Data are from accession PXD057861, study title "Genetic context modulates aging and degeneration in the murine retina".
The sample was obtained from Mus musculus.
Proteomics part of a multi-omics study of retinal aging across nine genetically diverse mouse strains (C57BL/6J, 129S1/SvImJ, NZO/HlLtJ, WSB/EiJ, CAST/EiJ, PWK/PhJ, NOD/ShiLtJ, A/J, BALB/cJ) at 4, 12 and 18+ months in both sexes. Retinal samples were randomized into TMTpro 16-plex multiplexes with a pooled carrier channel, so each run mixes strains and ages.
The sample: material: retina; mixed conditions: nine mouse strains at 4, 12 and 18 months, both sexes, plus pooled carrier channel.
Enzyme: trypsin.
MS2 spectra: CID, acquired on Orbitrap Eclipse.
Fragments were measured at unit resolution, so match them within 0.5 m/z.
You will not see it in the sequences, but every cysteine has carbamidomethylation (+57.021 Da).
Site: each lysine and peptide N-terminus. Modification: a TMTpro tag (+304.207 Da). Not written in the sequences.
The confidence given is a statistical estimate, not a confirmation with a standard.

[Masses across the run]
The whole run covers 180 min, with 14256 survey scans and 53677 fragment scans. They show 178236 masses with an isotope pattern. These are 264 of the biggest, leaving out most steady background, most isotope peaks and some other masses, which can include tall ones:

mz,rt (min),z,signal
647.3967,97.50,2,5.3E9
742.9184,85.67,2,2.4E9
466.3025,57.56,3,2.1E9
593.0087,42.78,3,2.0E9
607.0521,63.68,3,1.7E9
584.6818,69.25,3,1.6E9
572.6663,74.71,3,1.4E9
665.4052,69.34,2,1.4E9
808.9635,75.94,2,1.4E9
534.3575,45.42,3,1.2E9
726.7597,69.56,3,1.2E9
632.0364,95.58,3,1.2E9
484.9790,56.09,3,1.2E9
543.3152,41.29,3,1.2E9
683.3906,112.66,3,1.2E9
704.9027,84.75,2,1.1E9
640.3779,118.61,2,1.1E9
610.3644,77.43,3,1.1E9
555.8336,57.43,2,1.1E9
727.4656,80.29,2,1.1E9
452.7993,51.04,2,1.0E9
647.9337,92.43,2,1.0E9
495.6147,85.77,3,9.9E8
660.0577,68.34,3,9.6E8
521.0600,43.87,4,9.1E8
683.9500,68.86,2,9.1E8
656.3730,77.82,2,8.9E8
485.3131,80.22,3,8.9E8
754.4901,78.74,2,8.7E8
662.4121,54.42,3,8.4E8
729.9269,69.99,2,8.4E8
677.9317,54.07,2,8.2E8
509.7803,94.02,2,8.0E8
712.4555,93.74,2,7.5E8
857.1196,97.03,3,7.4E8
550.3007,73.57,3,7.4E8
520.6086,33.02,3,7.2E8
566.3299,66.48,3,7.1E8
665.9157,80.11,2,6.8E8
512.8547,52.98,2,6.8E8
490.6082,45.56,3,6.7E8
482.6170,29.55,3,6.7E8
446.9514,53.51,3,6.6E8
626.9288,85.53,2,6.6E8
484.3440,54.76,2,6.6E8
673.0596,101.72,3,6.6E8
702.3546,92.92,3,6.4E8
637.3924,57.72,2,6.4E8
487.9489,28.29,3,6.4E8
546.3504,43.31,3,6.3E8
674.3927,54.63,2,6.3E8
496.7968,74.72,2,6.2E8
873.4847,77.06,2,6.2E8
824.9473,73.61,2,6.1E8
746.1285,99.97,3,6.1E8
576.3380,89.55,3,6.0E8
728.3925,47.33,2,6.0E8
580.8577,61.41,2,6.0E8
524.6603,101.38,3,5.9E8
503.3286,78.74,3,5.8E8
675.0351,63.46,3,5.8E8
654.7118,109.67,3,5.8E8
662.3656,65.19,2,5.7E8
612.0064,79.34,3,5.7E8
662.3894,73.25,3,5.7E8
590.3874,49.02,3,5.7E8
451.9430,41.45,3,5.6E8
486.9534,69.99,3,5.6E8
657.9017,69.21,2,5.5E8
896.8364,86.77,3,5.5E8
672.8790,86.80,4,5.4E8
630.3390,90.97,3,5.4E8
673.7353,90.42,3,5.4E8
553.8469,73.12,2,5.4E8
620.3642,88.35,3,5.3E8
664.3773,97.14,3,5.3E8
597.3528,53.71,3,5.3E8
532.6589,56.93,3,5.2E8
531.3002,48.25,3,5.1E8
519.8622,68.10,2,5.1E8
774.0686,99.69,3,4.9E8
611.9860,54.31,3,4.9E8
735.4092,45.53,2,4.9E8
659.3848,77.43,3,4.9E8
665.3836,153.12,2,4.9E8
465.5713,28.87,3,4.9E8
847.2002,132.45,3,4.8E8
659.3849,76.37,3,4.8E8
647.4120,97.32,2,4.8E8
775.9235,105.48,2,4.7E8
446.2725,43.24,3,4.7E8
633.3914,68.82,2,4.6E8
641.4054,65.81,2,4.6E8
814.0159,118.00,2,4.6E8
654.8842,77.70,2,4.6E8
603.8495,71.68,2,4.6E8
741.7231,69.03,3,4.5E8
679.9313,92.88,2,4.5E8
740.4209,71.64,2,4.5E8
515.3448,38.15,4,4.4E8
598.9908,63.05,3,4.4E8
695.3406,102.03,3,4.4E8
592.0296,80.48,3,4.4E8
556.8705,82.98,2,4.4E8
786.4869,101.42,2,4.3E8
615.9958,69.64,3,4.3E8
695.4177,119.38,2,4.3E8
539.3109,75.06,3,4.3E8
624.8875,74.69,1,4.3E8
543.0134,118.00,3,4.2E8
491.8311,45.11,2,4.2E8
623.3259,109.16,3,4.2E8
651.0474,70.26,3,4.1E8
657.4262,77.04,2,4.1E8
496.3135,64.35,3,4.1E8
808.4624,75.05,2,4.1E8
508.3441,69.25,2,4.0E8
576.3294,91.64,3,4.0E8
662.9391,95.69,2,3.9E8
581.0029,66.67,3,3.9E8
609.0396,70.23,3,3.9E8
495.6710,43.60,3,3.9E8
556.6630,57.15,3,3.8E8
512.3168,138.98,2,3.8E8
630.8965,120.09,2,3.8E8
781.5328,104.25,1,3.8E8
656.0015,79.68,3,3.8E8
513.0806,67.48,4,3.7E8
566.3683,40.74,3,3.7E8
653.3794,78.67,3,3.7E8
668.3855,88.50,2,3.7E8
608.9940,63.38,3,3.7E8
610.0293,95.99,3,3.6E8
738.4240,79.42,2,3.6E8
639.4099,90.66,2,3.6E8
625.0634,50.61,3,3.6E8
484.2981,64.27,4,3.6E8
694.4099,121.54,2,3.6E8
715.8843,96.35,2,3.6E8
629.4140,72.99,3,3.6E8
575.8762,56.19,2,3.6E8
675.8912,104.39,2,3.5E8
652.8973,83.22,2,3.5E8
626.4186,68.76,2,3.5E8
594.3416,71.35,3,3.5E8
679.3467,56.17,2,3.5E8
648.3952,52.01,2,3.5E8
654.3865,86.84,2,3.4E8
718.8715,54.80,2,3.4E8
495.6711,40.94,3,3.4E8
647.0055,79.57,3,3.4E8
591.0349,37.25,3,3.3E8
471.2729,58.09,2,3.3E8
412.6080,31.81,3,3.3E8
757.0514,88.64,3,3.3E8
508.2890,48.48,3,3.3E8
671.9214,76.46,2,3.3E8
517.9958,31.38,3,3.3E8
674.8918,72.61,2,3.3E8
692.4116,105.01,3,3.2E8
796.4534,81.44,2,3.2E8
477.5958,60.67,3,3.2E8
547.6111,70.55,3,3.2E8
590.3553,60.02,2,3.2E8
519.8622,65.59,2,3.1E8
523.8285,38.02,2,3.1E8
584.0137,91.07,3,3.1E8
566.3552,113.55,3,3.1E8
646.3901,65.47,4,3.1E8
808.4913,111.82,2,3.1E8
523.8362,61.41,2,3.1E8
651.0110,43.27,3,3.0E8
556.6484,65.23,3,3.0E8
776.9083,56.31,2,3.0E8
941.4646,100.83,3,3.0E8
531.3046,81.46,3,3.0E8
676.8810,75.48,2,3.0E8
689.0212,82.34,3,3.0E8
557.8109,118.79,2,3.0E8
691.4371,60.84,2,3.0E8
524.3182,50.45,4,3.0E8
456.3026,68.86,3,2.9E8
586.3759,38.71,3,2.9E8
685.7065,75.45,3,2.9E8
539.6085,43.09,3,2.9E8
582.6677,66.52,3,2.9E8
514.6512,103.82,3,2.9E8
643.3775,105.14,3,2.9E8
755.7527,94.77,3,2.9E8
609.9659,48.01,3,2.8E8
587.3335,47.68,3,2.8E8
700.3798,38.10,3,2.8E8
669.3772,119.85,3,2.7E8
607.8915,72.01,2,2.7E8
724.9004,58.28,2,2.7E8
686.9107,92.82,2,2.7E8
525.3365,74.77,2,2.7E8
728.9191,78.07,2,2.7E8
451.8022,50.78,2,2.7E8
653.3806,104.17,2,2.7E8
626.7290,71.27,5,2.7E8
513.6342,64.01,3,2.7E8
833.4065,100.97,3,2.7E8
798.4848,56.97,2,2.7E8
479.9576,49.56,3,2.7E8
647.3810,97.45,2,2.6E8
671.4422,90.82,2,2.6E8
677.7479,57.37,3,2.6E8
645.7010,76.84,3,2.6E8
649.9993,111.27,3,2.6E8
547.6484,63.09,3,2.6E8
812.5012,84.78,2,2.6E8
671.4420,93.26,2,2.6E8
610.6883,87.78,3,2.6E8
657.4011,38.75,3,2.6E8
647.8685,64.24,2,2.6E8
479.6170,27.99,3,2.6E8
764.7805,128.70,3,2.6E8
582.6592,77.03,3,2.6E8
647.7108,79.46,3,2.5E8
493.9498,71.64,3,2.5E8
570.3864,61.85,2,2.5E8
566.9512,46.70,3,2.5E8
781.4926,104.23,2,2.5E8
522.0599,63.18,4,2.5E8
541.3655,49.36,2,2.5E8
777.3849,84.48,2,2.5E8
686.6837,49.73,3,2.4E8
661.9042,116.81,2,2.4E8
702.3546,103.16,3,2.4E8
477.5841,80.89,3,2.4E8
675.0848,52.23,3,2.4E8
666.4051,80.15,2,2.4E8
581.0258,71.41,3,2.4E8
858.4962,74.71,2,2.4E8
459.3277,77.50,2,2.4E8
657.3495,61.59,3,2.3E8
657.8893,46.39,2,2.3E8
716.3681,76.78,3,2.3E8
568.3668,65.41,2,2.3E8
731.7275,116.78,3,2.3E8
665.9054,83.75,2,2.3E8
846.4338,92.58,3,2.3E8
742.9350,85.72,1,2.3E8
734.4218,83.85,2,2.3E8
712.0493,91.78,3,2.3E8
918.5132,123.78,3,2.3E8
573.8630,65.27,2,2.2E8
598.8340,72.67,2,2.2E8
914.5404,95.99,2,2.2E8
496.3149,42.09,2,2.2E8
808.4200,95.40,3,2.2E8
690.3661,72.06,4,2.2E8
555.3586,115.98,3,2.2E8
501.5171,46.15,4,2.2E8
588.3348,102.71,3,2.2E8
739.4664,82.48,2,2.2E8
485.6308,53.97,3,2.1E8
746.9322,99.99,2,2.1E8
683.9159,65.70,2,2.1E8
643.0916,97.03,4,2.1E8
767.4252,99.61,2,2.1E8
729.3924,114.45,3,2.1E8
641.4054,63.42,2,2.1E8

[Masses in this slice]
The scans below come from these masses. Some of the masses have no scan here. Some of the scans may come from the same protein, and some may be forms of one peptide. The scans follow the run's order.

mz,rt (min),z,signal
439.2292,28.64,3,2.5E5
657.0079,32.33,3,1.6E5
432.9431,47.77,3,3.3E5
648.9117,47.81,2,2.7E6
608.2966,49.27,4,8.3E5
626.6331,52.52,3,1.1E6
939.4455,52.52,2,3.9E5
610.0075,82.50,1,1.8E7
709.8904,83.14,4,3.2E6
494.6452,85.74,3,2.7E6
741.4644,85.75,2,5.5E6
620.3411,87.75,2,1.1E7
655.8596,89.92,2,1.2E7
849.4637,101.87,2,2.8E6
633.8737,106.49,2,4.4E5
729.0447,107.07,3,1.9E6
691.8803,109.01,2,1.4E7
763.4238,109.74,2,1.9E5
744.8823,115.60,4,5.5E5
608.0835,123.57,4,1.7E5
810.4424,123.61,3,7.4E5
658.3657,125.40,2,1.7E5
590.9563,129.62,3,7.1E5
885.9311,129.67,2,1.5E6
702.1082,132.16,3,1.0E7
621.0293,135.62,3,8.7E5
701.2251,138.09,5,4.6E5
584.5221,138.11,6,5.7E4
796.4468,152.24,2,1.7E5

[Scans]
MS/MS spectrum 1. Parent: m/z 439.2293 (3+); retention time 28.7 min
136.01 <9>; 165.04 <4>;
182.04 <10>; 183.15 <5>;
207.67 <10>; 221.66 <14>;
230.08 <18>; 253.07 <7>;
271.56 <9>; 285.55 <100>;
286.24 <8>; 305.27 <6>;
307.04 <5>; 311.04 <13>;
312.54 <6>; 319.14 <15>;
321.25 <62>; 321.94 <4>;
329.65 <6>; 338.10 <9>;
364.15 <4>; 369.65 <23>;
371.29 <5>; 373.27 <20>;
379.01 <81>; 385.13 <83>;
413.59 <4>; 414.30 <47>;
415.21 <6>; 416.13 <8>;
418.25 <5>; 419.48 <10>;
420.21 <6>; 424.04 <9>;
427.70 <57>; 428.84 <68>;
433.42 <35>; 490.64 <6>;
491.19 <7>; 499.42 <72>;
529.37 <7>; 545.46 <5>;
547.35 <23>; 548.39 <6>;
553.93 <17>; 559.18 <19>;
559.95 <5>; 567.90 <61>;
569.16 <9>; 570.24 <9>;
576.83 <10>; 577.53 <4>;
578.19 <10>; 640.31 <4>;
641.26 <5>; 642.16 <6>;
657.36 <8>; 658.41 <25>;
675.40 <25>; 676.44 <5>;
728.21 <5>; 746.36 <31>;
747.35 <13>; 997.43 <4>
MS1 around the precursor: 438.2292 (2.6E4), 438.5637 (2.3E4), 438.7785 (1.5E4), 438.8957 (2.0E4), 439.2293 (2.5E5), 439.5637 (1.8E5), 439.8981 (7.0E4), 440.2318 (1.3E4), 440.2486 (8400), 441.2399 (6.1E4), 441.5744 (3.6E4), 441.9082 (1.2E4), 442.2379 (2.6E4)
Assignment: HQAQIDHY [high]
From: Reticulon-4 (Rtn4, Q99P72)
Annotated peaks:
  136.01 imm(Y)
  182.04 y1
  221.66 b1^2
  285.55 b2^2
  319.14 y2
  321.25 b3^2
  338.10 y5^2
  379.01 b7^3
  385.13 b4^2
  414.30 a1
  416.13 y3-18
  428.84 y7-18^2
  433.42 precursor-18^3
  499.42 b6^2
  547.35 y4
  548.39 y4 isotope
  567.90 b7^2
  641.26 b3
  675.40 y5
  676.44 y5 isotope
  746.36 y6
  747.35 y6 isotope
  997.43 b6

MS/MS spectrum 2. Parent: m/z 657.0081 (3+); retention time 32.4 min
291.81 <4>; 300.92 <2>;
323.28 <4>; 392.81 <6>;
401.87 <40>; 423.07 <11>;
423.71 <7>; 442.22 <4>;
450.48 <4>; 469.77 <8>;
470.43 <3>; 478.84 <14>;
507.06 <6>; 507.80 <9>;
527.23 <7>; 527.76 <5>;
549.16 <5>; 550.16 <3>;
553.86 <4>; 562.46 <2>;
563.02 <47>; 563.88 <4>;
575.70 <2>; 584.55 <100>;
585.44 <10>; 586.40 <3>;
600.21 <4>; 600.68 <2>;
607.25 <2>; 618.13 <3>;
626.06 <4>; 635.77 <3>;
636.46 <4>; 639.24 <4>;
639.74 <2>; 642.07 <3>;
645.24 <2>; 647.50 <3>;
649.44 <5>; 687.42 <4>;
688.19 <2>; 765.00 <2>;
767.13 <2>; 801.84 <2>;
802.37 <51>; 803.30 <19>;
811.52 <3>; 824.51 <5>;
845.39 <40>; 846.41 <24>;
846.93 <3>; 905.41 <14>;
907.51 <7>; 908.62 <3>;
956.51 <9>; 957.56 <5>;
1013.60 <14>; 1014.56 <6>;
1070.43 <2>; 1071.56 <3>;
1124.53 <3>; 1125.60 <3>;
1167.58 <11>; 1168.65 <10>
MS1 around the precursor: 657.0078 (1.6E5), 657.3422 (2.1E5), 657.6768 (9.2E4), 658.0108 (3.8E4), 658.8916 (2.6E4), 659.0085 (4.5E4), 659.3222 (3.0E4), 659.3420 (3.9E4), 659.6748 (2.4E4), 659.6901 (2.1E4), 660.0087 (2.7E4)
Assignment: HSASDPGPAPVVNSSSR [high]
From: Transport and Golgi organization protein 1 homolog (Mia3, Q8BI84)
Annotated peaks:
  401.87 b5^2
  423.07 y8^2
  442.22 b1
  469.77 b7-18^2
  478.84 b7^2
  563.02 b9^2
  584.55 y12^2
  642.07 y13^2
  649.44 y6
  687.42 b4
  802.37 b5
  803.30 b5 isotope
  845.39 y8
  846.41 y8 isotope
  956.51 b7
  957.56 b7 isotope
  1013.60 y10
  1014.56 y10 isotope
  1124.53 b9
  1167.58 y12
  1168.65 y12 isotope

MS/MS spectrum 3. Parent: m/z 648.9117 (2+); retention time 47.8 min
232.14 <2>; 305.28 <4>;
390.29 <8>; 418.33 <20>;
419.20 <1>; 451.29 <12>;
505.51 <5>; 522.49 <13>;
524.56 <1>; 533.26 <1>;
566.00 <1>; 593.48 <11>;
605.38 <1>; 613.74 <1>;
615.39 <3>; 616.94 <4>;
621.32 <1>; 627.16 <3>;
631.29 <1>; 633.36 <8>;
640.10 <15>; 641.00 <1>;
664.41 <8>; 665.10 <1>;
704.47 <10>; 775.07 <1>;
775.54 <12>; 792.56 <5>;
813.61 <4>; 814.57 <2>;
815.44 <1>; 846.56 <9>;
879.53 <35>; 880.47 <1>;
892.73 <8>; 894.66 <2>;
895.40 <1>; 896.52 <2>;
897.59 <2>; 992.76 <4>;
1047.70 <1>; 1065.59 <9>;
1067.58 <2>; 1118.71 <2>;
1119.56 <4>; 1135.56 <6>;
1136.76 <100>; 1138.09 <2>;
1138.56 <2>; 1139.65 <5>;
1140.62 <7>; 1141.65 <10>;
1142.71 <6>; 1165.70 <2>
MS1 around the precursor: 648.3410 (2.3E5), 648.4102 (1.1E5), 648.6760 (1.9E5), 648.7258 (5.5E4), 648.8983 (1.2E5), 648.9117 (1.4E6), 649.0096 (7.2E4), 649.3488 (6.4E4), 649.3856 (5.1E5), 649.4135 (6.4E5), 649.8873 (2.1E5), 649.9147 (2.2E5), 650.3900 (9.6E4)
Assignment: ISQAAAK [high]
From: 4-aminobutyrate aminotransferase, mitochondrial (Abat, P61922)
Annotated peaks:
  390.29 a1
  418.33 b1
  419.20 b1 isotope
  451.29 y1
  522.49 y2
  593.48 y3
  615.39 b3-18
  633.36 b3
  640.10 precursor-18^2
  664.41 y4
  704.47 b4
  775.54 b5
  792.56 y5
  846.56 b6
  879.53 y6
  880.47 y6 isotope

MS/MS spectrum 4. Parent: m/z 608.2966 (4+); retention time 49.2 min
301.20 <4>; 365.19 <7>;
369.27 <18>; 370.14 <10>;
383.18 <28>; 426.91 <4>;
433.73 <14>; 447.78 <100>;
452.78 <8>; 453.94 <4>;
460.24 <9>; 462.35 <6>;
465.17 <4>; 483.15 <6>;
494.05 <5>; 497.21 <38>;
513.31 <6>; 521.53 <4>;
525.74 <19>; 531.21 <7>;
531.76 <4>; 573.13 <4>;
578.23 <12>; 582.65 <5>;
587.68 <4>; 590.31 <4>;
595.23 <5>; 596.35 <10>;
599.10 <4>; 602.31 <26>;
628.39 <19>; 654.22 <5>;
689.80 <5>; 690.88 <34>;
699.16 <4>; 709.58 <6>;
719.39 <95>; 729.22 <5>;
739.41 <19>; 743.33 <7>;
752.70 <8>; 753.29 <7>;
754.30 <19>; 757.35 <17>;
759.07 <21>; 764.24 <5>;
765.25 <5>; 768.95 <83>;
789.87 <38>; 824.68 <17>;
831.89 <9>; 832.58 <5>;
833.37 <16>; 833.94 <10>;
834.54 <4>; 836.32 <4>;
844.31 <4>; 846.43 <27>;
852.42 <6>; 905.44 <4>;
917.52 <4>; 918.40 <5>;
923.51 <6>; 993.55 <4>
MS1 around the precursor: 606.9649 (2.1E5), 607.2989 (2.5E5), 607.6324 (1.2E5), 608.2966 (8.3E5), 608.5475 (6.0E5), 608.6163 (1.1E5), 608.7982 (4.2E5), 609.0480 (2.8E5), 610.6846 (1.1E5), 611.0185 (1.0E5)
Assignment: YCHEVGPCAEALHAQVER [high]
From: Myb-binding protein 1A (Mybbp1a, Q7TPV4)
Annotated peaks:
  383.18 b3^2
  447.78 b4^2
  497.21 b5^2
  525.74 b6^2
  531.21 y4
  602.31 y5
  628.39 b2
  689.80 b9^2
  690.88 y12^2
  719.39 y13^2
  739.41 y6
  754.30 b10^2
  765.25 b3
  768.95 y14^2
  789.87 b11^2
  833.37 y15^2
  846.43 b12^2
  852.42 y7
  923.51 y8
  993.55 b5

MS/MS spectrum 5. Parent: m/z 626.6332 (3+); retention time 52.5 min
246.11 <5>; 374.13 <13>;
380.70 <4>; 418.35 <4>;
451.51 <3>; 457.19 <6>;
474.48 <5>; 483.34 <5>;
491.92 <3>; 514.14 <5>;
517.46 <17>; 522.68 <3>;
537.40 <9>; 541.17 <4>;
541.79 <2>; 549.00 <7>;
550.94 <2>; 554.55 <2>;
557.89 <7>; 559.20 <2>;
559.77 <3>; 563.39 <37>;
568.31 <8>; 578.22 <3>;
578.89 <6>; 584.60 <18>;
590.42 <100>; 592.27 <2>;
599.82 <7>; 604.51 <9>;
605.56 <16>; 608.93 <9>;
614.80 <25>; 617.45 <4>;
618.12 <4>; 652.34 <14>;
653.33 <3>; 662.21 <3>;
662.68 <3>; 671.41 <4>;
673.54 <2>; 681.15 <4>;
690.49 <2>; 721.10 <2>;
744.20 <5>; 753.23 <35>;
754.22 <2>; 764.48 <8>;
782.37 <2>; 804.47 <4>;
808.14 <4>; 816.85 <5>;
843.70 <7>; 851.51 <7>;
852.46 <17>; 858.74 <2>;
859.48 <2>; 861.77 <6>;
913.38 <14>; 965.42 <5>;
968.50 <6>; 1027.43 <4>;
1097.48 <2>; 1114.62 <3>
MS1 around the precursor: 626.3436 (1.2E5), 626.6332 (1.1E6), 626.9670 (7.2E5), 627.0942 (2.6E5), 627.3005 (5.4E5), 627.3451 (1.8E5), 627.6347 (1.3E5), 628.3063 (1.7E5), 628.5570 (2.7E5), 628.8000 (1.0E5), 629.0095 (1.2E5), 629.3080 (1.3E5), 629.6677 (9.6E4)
Assignment: LVSCSNCTDYQAR [high]
From: Serine--tRNA ligase, cytoplasmic (Sars1, P26638)
Annotated peaks:
  246.11 y2
  374.13 y3
  418.35 b1
  457.19 y7^2
  483.34 b6^2
  517.46 b2
  537.40 y4
  557.89 y9^2
  563.39 b7^2
  604.51 b3
  652.34 y5
  653.33 y5 isotope
  753.23 b10^2 or y6
  764.48 b4
  851.51 b5
  852.46 b12^2
  913.38 y7
  965.42 b6
  1027.43 y8
  1114.62 y9

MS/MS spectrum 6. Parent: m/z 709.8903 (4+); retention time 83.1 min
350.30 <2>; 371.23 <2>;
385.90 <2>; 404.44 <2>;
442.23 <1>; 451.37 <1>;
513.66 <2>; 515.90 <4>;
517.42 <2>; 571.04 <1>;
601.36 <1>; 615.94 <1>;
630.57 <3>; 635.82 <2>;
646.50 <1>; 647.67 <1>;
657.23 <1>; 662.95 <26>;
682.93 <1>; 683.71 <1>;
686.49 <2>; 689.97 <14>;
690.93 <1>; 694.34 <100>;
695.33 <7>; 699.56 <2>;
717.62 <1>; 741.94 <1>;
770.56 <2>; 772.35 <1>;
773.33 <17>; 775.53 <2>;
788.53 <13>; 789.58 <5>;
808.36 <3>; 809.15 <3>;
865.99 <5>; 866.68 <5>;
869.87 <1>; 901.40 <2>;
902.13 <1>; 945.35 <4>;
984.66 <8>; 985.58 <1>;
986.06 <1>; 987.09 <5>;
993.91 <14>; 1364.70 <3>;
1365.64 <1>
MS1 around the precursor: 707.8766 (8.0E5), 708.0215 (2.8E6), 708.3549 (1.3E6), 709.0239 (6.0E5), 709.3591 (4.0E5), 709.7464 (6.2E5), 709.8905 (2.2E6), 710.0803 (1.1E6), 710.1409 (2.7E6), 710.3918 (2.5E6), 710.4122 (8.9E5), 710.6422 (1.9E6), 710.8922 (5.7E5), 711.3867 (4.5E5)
Assignment: PEVKPSDSQTSVAIADLEWR [low]
From: Up-regulator of cell proliferation (Urgcp, Q5NCI0), if the peptide is right
Annotated peaks:
  630.57 b3

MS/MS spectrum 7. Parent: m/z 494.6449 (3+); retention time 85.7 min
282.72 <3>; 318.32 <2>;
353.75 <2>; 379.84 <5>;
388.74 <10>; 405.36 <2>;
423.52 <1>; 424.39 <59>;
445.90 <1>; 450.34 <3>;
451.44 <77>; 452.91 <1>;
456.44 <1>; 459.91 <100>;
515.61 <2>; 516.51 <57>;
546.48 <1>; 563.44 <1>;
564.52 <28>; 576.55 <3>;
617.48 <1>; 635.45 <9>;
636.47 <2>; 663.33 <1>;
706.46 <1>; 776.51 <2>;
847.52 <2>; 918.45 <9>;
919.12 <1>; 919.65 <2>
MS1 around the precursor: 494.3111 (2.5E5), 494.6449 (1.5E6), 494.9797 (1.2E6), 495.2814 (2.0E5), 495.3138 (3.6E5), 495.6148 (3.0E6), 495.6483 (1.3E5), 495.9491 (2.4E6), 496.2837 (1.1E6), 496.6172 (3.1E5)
Assignment: TADALAALK [high]
From: Serine--tRNA ligase, cytoplasmic (Sars1, P26638)
Annotated peaks:
  282.72 y2^2
  318.32 y3^2
  379.84 b5-18^2
  388.74 b5^2
  424.39 b6^2
  451.44 y1
  459.91 b7^2
  516.51 b8^2
  564.52 y2
  635.45 y3
  636.47 y3 isotope
  776.51 b5
  847.52 b6
  918.45 b7

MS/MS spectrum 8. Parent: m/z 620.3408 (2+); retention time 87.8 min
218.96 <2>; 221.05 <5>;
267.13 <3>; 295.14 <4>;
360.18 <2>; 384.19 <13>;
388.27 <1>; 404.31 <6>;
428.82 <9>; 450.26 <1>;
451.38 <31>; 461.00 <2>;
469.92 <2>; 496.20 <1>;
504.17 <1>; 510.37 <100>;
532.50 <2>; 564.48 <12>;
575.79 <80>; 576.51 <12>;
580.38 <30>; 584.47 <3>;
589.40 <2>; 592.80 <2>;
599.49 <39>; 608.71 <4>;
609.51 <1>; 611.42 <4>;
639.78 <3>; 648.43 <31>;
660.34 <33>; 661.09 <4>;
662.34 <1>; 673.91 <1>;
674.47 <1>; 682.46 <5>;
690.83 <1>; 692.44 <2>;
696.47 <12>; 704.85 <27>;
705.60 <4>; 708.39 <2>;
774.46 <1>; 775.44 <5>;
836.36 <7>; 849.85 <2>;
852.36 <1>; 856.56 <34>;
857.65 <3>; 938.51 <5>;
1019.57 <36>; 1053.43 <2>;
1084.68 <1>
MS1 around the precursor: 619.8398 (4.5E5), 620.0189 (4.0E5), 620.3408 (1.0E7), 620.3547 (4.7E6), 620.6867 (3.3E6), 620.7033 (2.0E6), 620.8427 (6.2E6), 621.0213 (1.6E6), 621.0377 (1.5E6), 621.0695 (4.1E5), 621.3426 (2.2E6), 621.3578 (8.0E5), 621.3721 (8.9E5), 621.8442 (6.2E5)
Assignment: VGAGAPVYMA [high]
From: Histone H2A type 2-B (H2ac21, Q64522) (or a close relative)
Annotated peaks:
  221.05 y2
  384.19 y3
  404.31 b1
  532.50 b3
  580.38 y5
  589.40 b4
  611.42 precursor-18^2
  660.34 b5
  708.39 y7
  836.36 y9
  856.56 b7
  857.65 b7 isotope
  1019.57 b8

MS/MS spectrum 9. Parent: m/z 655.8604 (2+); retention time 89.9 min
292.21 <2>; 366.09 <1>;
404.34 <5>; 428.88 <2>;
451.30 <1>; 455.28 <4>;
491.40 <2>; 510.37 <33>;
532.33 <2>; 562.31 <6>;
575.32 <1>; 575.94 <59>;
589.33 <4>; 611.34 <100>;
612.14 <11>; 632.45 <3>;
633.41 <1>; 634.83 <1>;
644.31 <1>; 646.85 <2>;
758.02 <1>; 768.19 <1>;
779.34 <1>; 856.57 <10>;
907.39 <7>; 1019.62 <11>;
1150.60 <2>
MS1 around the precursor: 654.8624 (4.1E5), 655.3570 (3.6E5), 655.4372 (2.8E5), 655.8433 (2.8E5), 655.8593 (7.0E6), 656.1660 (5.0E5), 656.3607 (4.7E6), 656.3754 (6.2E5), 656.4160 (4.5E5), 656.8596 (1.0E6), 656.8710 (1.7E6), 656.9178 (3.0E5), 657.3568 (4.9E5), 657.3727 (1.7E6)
Against scan 8, this peptide measures about 71.04 Da heavier. Shared peaks include scan 8's b1, b3, b4, b7 and b8. Moved by the same mass: scan 8's y2 to 292.21 (y3 here), y3 to 455.28 (y4 here), y9 to 907.39 (y10 here).
Assignment: VGAGAPVYMAA [fairly high]
From: Histone H2A type 2-B (H2ac21, Q64522) (or a close relative)
Annotated peaks:
  292.21 y3
  404.34 b1
  455.28 y4
  532.33 b3
  589.33 b4
  632.45 a5
  856.57 b7
  907.39 y10
  1019.62 b8
  1150.60 b9

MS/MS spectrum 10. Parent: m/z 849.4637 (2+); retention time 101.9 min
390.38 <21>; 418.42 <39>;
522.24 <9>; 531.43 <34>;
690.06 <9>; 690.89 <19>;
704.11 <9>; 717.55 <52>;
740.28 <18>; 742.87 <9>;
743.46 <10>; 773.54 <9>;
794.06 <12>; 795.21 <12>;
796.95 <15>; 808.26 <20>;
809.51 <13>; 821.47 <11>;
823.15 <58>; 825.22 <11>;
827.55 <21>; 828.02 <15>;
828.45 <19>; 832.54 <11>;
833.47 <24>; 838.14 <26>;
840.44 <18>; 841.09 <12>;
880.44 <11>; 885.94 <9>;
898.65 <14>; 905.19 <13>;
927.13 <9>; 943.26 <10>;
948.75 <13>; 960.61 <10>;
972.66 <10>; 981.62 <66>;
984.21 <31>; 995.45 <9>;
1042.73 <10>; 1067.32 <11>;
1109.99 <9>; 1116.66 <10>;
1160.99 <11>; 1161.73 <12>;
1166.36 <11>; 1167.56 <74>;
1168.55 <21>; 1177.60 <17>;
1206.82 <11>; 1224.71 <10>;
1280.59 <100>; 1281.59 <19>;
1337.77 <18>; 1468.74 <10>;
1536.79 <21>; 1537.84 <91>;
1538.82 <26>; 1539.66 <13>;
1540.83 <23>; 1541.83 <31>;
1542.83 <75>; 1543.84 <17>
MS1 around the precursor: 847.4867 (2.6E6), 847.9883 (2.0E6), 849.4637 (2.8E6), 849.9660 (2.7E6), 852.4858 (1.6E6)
Assignment: ILGEENTYLWR [high]
From: Solute carrier family 25 member 3 (Slc25a3, Q8VEM8)
Annotated peaks:
  390.38 a1
  418.42 b1
  531.43 b2
  717.55 b4
  840.44 precursor-18^2
  960.61 b6
  981.62 y7
  1167.56 y9
  1168.55 y9 isotope
  1206.82 b8-18
  1224.71 b8
  1280.59 y10
  1281.59 y10 isotope
  1337.77 b9

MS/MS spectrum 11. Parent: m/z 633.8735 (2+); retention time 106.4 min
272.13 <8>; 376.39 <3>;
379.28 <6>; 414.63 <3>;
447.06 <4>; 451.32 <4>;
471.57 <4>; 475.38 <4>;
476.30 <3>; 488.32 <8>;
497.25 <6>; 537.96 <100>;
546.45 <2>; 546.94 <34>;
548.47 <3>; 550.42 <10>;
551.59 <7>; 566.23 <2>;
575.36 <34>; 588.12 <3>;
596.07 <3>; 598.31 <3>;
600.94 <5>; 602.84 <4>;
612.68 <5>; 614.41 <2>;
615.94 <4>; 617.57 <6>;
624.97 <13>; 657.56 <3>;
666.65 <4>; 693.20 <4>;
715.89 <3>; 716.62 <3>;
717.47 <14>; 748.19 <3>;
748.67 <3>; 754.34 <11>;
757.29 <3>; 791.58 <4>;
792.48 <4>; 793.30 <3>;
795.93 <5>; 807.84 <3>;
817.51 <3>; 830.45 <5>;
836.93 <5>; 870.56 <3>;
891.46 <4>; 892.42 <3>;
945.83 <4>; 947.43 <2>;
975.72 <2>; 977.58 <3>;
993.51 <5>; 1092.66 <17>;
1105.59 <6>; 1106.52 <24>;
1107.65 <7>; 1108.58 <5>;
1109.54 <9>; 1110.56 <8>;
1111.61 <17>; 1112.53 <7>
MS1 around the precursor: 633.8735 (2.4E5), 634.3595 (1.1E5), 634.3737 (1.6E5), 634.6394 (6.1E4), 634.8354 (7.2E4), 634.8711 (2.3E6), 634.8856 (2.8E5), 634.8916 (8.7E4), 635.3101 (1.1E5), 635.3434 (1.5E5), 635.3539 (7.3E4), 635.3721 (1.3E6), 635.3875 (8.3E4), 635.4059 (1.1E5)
Assignment: AVLELFDR [fairly high]
From: DDB1- and CUL4-associated factor 1 (Dcaf1, Q80TR8)
Annotated peaks:
  272.13 y2-18
  376.39 b1
  475.38 b2
  550.42 y4
  624.97 precursor-18^2
  717.47 b4
  830.45 b5
  891.46 y7
  892.42 y7 isotope
  977.58 b6
  1092.66 b7

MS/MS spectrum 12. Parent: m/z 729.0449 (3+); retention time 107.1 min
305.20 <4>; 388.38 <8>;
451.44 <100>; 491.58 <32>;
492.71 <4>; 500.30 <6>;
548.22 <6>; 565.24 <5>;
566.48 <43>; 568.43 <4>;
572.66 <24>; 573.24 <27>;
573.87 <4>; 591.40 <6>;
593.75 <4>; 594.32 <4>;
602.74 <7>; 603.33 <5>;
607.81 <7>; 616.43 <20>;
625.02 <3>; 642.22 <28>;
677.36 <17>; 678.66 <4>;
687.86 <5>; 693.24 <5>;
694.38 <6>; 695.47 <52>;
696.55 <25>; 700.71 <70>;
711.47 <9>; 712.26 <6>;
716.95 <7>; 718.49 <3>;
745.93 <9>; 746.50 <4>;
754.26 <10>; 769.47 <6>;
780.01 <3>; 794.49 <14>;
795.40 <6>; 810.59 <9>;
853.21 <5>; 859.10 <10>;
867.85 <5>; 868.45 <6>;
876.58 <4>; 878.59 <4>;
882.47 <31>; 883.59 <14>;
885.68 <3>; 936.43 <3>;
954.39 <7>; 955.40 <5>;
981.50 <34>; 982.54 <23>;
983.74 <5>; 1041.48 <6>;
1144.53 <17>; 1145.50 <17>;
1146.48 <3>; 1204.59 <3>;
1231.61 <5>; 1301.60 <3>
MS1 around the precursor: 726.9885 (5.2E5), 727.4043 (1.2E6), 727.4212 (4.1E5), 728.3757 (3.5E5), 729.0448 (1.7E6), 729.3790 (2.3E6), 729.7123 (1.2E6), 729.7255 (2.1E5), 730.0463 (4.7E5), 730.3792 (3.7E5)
Assignment: MEFGIVYSCVEDK [high]
From: Inositol monophosphatase 1 (Impa1, O55023)
Annotated peaks:
  451.44 y1
  491.58 b6^2
  565.24 b2
  566.48 y2
  573.24 b7^2
  602.74 y7^2
  616.43 b8^2
  677.36 y3-18
  694.38 b3-18
  695.47 y3
  745.93 b10^2
  769.47 b4
  794.49 y4
  795.40 y4 isotope
  810.59 b11^2
  859.10 b12-18^2
  882.47 b5
  883.59 b5 isotope
  936.43 y5-18
  954.39 y5
  955.40 y5 isotope
  981.50 b6
  982.54 b6 isotope
  1041.48 y6
  1144.53 b7
  1204.59 y7
  1231.61 b8

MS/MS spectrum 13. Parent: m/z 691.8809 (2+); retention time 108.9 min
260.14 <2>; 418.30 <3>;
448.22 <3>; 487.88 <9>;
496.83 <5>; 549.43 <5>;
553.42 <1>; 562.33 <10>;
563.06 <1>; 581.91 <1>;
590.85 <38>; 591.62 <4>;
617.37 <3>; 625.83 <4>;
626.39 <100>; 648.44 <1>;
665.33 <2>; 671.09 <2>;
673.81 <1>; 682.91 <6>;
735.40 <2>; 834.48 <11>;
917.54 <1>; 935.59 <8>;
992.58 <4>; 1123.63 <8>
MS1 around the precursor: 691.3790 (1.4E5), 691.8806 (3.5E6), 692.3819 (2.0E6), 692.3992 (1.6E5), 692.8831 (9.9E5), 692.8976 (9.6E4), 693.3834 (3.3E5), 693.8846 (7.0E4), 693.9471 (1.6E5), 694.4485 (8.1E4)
Assignment: LTSEVTGMGAL [high]
From: Poly(rC)-binding protein 3 (Pcbp3, P57722)
Annotated peaks:
  260.14 y3
  418.30 b1
  448.22 y5
  549.43 y6
  682.91 precursor-18^2
  735.40 b4
  834.48 b5
  917.54 b6-18
  935.59 b6
  992.58 b7
  1123.63 b8

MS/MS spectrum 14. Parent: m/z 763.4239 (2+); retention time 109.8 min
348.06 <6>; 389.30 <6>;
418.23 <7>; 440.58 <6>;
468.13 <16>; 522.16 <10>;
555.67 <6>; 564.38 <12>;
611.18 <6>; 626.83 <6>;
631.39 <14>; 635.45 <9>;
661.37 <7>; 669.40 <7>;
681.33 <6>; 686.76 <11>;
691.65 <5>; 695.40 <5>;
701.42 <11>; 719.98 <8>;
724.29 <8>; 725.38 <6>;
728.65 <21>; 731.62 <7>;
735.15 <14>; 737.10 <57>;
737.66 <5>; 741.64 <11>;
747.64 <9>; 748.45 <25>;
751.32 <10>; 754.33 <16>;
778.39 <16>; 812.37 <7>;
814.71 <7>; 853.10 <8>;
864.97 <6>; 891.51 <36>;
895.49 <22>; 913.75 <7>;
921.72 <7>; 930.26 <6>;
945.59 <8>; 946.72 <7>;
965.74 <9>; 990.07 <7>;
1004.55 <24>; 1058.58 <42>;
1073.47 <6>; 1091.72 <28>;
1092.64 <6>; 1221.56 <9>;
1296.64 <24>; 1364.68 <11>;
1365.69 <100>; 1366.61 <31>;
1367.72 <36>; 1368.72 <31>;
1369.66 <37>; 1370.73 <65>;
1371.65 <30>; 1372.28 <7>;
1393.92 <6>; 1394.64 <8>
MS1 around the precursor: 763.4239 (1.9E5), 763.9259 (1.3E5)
Assignment: YYFILSPYR [high]
From: Up-regulator of cell proliferation (Urgcp, Q5NCI0)
Annotated peaks:
  418.23 y3-17
  522.16 y4
  631.39 b2
  635.45 y5
  748.45 y6
  754.33 precursor-18^2
  778.39 b3
  891.51 b4
  895.49 y7
  1004.55 b5
  1058.58 y8
  1091.72 b6
  1092.64 b6 isotope

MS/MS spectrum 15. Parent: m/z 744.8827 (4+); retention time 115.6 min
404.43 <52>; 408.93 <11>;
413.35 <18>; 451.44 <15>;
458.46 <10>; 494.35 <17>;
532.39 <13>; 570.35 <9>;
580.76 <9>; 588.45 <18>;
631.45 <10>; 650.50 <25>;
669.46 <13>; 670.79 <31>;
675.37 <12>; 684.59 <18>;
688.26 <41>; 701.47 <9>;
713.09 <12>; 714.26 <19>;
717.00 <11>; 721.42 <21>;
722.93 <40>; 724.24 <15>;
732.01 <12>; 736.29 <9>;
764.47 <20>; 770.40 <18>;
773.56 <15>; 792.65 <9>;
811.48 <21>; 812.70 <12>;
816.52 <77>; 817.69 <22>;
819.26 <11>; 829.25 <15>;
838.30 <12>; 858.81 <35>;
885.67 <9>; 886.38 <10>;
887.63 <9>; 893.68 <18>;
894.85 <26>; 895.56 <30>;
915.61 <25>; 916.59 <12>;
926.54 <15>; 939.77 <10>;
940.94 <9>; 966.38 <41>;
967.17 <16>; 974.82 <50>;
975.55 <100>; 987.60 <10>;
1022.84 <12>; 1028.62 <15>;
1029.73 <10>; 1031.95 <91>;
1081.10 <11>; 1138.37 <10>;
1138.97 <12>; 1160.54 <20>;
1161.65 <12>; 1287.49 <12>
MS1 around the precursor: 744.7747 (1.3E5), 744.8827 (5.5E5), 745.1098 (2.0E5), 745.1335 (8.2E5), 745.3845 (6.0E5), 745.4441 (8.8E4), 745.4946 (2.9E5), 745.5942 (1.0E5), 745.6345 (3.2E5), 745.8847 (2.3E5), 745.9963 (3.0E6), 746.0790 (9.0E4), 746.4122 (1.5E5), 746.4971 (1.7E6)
Assignment: VPSIDVLCNEFHTPHDAAFFLSR [high]
From: THO complex subunit 2 (Thoc2, B1AZI6)
Annotated peaks:
  404.43 b1
  532.39 y9^2
  588.45 b3
  631.45 y11^2
  669.46 y5
  688.26 y17^3
  701.47 b4
  722.93 b16^3
  773.56 y13^2
  811.48 y7
  816.52 b5
  817.69 b5 isotope
  858.81 b12^2 or y22^3
  915.61 b6
  916.59 b6 isotope
  926.54 y8
  974.82 y16^2
  1028.62 b7
  1029.73 b7 isotope
  1031.95 y17^2
  1081.10 y18^2
  1160.54 y10
  1161.65 y10 isotope
  1287.49 y22^2

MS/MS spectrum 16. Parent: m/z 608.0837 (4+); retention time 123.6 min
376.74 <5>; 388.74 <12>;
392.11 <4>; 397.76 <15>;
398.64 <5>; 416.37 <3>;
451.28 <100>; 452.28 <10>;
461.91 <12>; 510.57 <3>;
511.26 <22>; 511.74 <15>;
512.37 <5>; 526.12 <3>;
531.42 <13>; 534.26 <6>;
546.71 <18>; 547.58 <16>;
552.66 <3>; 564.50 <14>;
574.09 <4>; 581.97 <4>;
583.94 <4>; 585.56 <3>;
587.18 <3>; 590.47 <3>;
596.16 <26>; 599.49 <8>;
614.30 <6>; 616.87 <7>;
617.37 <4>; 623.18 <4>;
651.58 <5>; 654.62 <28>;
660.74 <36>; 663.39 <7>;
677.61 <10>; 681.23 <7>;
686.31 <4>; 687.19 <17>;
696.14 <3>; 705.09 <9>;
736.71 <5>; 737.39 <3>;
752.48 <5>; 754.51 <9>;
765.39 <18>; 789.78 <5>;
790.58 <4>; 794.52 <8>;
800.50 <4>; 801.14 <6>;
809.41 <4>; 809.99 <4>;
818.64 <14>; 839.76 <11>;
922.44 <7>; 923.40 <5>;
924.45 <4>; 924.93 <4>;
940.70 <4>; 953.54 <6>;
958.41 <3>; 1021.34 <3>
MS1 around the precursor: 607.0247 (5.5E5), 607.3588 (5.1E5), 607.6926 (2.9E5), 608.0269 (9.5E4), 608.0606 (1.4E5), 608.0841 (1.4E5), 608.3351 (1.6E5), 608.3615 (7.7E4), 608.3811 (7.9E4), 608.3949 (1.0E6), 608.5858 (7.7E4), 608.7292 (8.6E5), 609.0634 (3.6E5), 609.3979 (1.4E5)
Assignment: ECSLQVAEDELVSTLK [high]
From: Ubiquitin-like protein 4A (Ubl4a, P21126)
Annotated peaks:
  451.28 y1
  452.28 y1 isotope
  461.91 b5^2
  564.50 y2
  681.23 b3
  705.09 y10^2
  752.48 y4
  754.51 y11^2
  794.52 b4
  818.64 y12^2
  839.76 b12^2
  922.44 b5
  923.40 b5 isotope

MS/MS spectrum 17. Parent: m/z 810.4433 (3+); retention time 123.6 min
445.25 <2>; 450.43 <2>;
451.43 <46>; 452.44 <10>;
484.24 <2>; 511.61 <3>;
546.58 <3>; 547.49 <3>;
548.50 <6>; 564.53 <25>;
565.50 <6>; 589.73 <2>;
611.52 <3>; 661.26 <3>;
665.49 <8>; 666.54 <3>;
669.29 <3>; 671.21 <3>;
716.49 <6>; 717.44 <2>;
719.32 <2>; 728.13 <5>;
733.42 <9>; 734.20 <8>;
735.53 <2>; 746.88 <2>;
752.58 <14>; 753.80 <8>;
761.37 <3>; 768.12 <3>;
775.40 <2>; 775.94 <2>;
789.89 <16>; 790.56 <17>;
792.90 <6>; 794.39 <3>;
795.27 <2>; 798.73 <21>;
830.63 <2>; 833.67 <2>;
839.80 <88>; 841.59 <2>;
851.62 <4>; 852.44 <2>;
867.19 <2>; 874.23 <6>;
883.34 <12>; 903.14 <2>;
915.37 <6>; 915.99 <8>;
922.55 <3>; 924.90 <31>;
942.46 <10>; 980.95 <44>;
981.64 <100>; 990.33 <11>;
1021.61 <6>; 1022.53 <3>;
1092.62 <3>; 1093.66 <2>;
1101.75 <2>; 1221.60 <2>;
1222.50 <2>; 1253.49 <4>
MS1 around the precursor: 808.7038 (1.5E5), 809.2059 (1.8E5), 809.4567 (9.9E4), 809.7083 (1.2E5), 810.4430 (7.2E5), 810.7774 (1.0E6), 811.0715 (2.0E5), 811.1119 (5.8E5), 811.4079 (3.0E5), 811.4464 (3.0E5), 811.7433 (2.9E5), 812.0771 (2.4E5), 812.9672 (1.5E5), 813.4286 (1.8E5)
Same neutral mass as scan 16, at another charge and at about the same time. Recurring here: that scan's b4, b5, b12^2, y1, y2 and y4.
Assignment: ECSLQVAEDELVSTLK [high]
From: Ubiquitin-like protein 4A (Ubl4a, P21126)
Annotated peaks:
  451.43 y1
  452.44 y1 isotope
  564.53 y2
  565.50 y2 isotope
  611.52 b8^2
  665.49 y3
  666.54 y3 isotope
  733.42 b10^2
  752.58 y4
  789.89 b11^2
  794.39 b4
  839.80 b12^2
  851.62 y5
  852.44 y5 isotope
  883.34 b13^2
  922.55 b5
  924.90 b14-18^2
  980.95 b15-18^2
  990.33 b15^2
  1021.61 b6
  1022.53 b6 isotope
  1092.62 b7

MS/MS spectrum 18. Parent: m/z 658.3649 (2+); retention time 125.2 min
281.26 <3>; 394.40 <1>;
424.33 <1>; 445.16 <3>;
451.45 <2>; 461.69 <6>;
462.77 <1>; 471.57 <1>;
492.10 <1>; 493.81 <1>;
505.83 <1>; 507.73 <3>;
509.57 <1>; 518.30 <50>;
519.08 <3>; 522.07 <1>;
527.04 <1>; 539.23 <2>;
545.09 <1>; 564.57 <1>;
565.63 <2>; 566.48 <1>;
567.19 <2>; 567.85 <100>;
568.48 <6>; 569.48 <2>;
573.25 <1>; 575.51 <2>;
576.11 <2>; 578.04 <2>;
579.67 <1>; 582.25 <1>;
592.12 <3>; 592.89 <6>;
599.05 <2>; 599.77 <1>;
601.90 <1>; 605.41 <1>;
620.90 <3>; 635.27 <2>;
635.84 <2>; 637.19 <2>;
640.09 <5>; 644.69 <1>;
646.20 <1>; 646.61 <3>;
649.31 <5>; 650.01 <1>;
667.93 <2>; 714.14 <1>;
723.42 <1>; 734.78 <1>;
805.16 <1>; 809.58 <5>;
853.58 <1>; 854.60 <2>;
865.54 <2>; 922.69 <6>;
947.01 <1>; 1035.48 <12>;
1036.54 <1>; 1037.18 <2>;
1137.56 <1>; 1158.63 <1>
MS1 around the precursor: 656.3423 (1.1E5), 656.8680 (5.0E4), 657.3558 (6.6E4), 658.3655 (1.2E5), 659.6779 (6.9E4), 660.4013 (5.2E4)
Assignment: no reliable match

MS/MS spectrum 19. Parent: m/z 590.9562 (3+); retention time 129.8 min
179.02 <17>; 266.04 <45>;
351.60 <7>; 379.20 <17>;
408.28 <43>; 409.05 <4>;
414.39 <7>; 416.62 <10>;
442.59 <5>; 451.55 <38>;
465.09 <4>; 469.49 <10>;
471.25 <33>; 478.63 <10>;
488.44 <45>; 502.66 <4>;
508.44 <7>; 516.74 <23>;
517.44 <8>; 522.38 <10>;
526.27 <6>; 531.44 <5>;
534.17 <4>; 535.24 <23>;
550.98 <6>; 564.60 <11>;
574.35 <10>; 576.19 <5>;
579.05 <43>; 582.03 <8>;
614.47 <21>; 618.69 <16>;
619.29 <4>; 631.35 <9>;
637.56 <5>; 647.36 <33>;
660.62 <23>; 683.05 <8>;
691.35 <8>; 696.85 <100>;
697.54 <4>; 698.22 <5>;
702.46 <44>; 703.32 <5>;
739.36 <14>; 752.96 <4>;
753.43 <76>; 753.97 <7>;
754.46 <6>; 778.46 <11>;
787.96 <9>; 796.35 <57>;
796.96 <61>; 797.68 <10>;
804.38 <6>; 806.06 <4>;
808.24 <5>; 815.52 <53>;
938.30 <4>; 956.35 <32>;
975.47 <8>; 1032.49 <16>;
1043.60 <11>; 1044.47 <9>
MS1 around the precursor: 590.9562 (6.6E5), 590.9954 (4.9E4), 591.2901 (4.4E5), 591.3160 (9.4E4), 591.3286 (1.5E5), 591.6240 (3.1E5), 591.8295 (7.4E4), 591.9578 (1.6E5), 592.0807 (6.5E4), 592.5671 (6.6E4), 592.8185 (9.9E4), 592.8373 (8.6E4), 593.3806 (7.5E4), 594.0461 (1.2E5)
Assignment: YYALCGFGGVLSC [high]
From: Solute carrier family 25 member 3 (Slc25a3, Q8VEM8)
Annotated peaks:
  179.02 y1
  266.04 y2
  379.20 y3
  516.74 b6^2
  535.24 y5
  618.69 b8^2
  631.35 b2
  647.36 b9^2
  696.85 b10^2
  702.46 b3
  703.32 b3 isotope
  739.36 y7
  753.43 b11^2
  787.96 b12-18^2
  796.35 y8
  796.96 b12^2
  815.52 b4
  956.35 y9
  975.47 b5
  1032.49 b6

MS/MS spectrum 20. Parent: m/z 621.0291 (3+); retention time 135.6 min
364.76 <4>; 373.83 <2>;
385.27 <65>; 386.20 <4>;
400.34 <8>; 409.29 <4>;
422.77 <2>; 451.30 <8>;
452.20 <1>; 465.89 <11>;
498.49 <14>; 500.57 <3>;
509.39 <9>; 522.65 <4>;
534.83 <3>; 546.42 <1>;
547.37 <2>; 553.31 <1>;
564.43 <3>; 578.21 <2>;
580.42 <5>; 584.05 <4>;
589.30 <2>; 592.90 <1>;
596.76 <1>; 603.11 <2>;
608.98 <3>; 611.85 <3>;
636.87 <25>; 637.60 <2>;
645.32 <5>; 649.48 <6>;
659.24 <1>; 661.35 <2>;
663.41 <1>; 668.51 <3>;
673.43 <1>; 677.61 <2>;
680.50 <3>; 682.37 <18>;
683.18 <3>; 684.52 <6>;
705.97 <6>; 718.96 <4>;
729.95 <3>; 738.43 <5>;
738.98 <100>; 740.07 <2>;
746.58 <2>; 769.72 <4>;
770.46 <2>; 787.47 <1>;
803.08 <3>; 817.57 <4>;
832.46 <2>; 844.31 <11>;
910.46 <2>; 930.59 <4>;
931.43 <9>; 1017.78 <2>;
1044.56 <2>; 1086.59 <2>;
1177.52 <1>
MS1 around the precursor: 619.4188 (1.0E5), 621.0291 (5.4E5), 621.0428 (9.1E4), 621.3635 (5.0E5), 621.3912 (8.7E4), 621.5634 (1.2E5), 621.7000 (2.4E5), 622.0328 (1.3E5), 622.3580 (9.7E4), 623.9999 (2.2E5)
Assignment: LAGVTALSCWLPLR [high]
From: Acyl-protein thioesterase 1 (Lypla1, P97823)
Annotated peaks:
  385.27 y3
  386.20 y3 isotope
  465.89 b7^2
  498.49 y4
  509.39 b8^2
  608.98 y10^2
  645.32 b4
  682.37 b10^2
  684.52 y5
  738.98 b11^2
  817.57 b6
  844.31 y6 or b13^2
  930.59 b7
  931.43 y7
  1017.78 b8
  1044.56 y8

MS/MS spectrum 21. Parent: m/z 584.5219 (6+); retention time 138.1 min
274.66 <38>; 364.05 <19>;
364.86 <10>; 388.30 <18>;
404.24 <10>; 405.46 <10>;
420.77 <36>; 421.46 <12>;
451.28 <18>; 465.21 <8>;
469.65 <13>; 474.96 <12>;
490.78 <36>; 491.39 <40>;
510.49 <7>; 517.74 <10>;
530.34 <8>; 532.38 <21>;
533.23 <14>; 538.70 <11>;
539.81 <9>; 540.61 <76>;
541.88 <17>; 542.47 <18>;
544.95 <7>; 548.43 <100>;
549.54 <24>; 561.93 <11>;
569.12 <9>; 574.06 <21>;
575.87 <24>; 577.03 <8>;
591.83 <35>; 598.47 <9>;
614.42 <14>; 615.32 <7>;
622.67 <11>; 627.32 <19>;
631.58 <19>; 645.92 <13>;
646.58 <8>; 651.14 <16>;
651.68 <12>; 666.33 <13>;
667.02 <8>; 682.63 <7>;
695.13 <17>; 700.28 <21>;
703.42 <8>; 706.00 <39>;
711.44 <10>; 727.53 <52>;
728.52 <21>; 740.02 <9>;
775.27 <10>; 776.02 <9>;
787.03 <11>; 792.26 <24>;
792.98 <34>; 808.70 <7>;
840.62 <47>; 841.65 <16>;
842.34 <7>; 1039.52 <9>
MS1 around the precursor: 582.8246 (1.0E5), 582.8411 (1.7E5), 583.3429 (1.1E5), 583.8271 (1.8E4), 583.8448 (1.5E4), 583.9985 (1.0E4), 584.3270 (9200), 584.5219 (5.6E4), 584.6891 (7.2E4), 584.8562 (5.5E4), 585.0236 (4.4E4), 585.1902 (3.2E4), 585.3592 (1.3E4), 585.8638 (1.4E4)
Assignment: VPLLLPNVSALESQIEMGNIVKPK [high]
From: Reticulon-4 (Rtn4, Q99P72)
Annotated peaks:
  274.66 y2^2
  404.24 b1
  451.28 y1
  490.78 y3^2
  530.34 y2-18
  540.61 y4^2
  548.43 y2
  549.54 y2 isotope
  614.42 b3
  615.32 b3 isotope
  651.68 y12^3
  682.63 y7^2
  727.53 b4
  728.52 b4 isotope
  840.62 b5
  841.65 b5 isotope

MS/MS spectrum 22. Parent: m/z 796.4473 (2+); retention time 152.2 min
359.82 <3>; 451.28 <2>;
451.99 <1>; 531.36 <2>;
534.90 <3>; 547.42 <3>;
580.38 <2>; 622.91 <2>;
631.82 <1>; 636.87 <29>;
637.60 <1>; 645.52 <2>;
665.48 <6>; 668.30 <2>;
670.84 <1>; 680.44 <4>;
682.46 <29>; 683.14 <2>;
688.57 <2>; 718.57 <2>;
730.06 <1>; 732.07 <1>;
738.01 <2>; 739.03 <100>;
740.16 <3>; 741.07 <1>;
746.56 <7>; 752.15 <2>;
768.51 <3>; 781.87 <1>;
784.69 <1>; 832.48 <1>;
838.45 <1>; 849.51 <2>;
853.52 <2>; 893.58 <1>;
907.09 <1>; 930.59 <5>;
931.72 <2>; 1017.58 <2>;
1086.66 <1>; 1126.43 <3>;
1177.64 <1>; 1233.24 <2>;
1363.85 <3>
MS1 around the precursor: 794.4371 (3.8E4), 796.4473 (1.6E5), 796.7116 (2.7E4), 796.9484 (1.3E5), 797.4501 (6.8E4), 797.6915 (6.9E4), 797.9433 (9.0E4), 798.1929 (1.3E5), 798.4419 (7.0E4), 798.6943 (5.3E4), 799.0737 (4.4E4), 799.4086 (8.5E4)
Assignment: LAGVTALSCWLP [fairly high]
From: Acyl-protein thioesterase 1 (Lypla1, P97823)
Annotated peaks:
  682.46 b10^2
  746.56 b5
  930.59 b7
  931.72 b7 isotope
  1363.85 b10

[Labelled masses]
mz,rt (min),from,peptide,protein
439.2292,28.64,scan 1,HQAQIDHY,Rtn4
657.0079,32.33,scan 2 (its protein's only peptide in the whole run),HSASDPGPAPVVNSSSR,Mia3 (rests on one peptide)
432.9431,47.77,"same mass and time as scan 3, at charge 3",ISQAAAK,Abat
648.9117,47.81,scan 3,ISQAAAK,Abat
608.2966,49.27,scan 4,YCHEVGPCAEALHAQVER,Mybbp1a
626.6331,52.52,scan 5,LVSCSNCTDYQAR,Sars1
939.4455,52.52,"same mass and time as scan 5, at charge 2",LVSCSNCTDYQAR,Sars1
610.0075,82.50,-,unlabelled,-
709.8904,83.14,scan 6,PEVKPSDSQTSVAIADLEWR (uncertain),"Urgcp, if the peptide is right"
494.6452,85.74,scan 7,TADALAALK,Sars1
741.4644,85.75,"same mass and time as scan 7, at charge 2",TADALAALK,Sars1
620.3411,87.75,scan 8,VGAGAPVYMA,H2ac21 (or a close relative)
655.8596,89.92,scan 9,VGAGAPVYMAA,H2ac21 (or a close relative)
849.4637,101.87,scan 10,ILGEENTYLWR,Slc25a3
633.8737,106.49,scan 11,AVLELFDR,Dcaf1
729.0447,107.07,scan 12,MEFGIVYSCVEDK,Impa1
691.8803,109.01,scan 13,LTSEVTGMGAL,Pcbp3
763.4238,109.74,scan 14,YYFILSPYR,Urgcp
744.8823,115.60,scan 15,VPSIDVLCNEFHTPHDAAFFLSR,Thoc2
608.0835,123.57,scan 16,ECSLQVAEDELVSTLK,Ubl4a
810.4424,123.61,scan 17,ECSLQVAEDELVSTLK,Ubl4a
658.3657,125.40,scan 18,unlabelled,-
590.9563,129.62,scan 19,YYALCGFGGVLSC,Slc25a3
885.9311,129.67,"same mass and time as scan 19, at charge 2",YYALCGFGGVLSC,Slc25a3
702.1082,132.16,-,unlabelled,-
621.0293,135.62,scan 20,LAGVTALSCWLPLR,Lypla1
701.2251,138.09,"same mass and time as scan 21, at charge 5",VPLLLPNVSALESQIEMGNIVKPK,Rtn4
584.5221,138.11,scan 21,VPLLLPNVSALESQIEMGNIVKPK,Rtn4
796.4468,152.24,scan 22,LAGVTALSCWLP,Lypla1

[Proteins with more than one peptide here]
- Scans 1 and 21: 2 peptides of Reticulon-4 (Rtn4, Q99P72). These scans cover residues 918-941 and 1128-1135 of its 1162 residues.
- Scans 5 and 7: 2 peptides of Serine--tRNA ligase, cytoplasmic (Sars1, P26638). These scans cover residues 91-99 and 392-404 of its 512 residues.
- Scans 8 and 9: 2 peptides of Histone H2A type 2-B (H2ac21, Q64522). These scans cover residues 44-54 of its 130 residues. Each could also come from a close relative.
- Scans 10 and 19: 2 peptides of Solute carrier family 25 member 3 (Slc25a3, Q8VEM8). These scans cover residues 59-71 and 146-156 of its 357 residues.
- Scans 20 and 22: 2 peptides of Acyl-protein thioesterase 1 (Lypla1, P97823). These scans cover residues 136-149 of its 230 residues.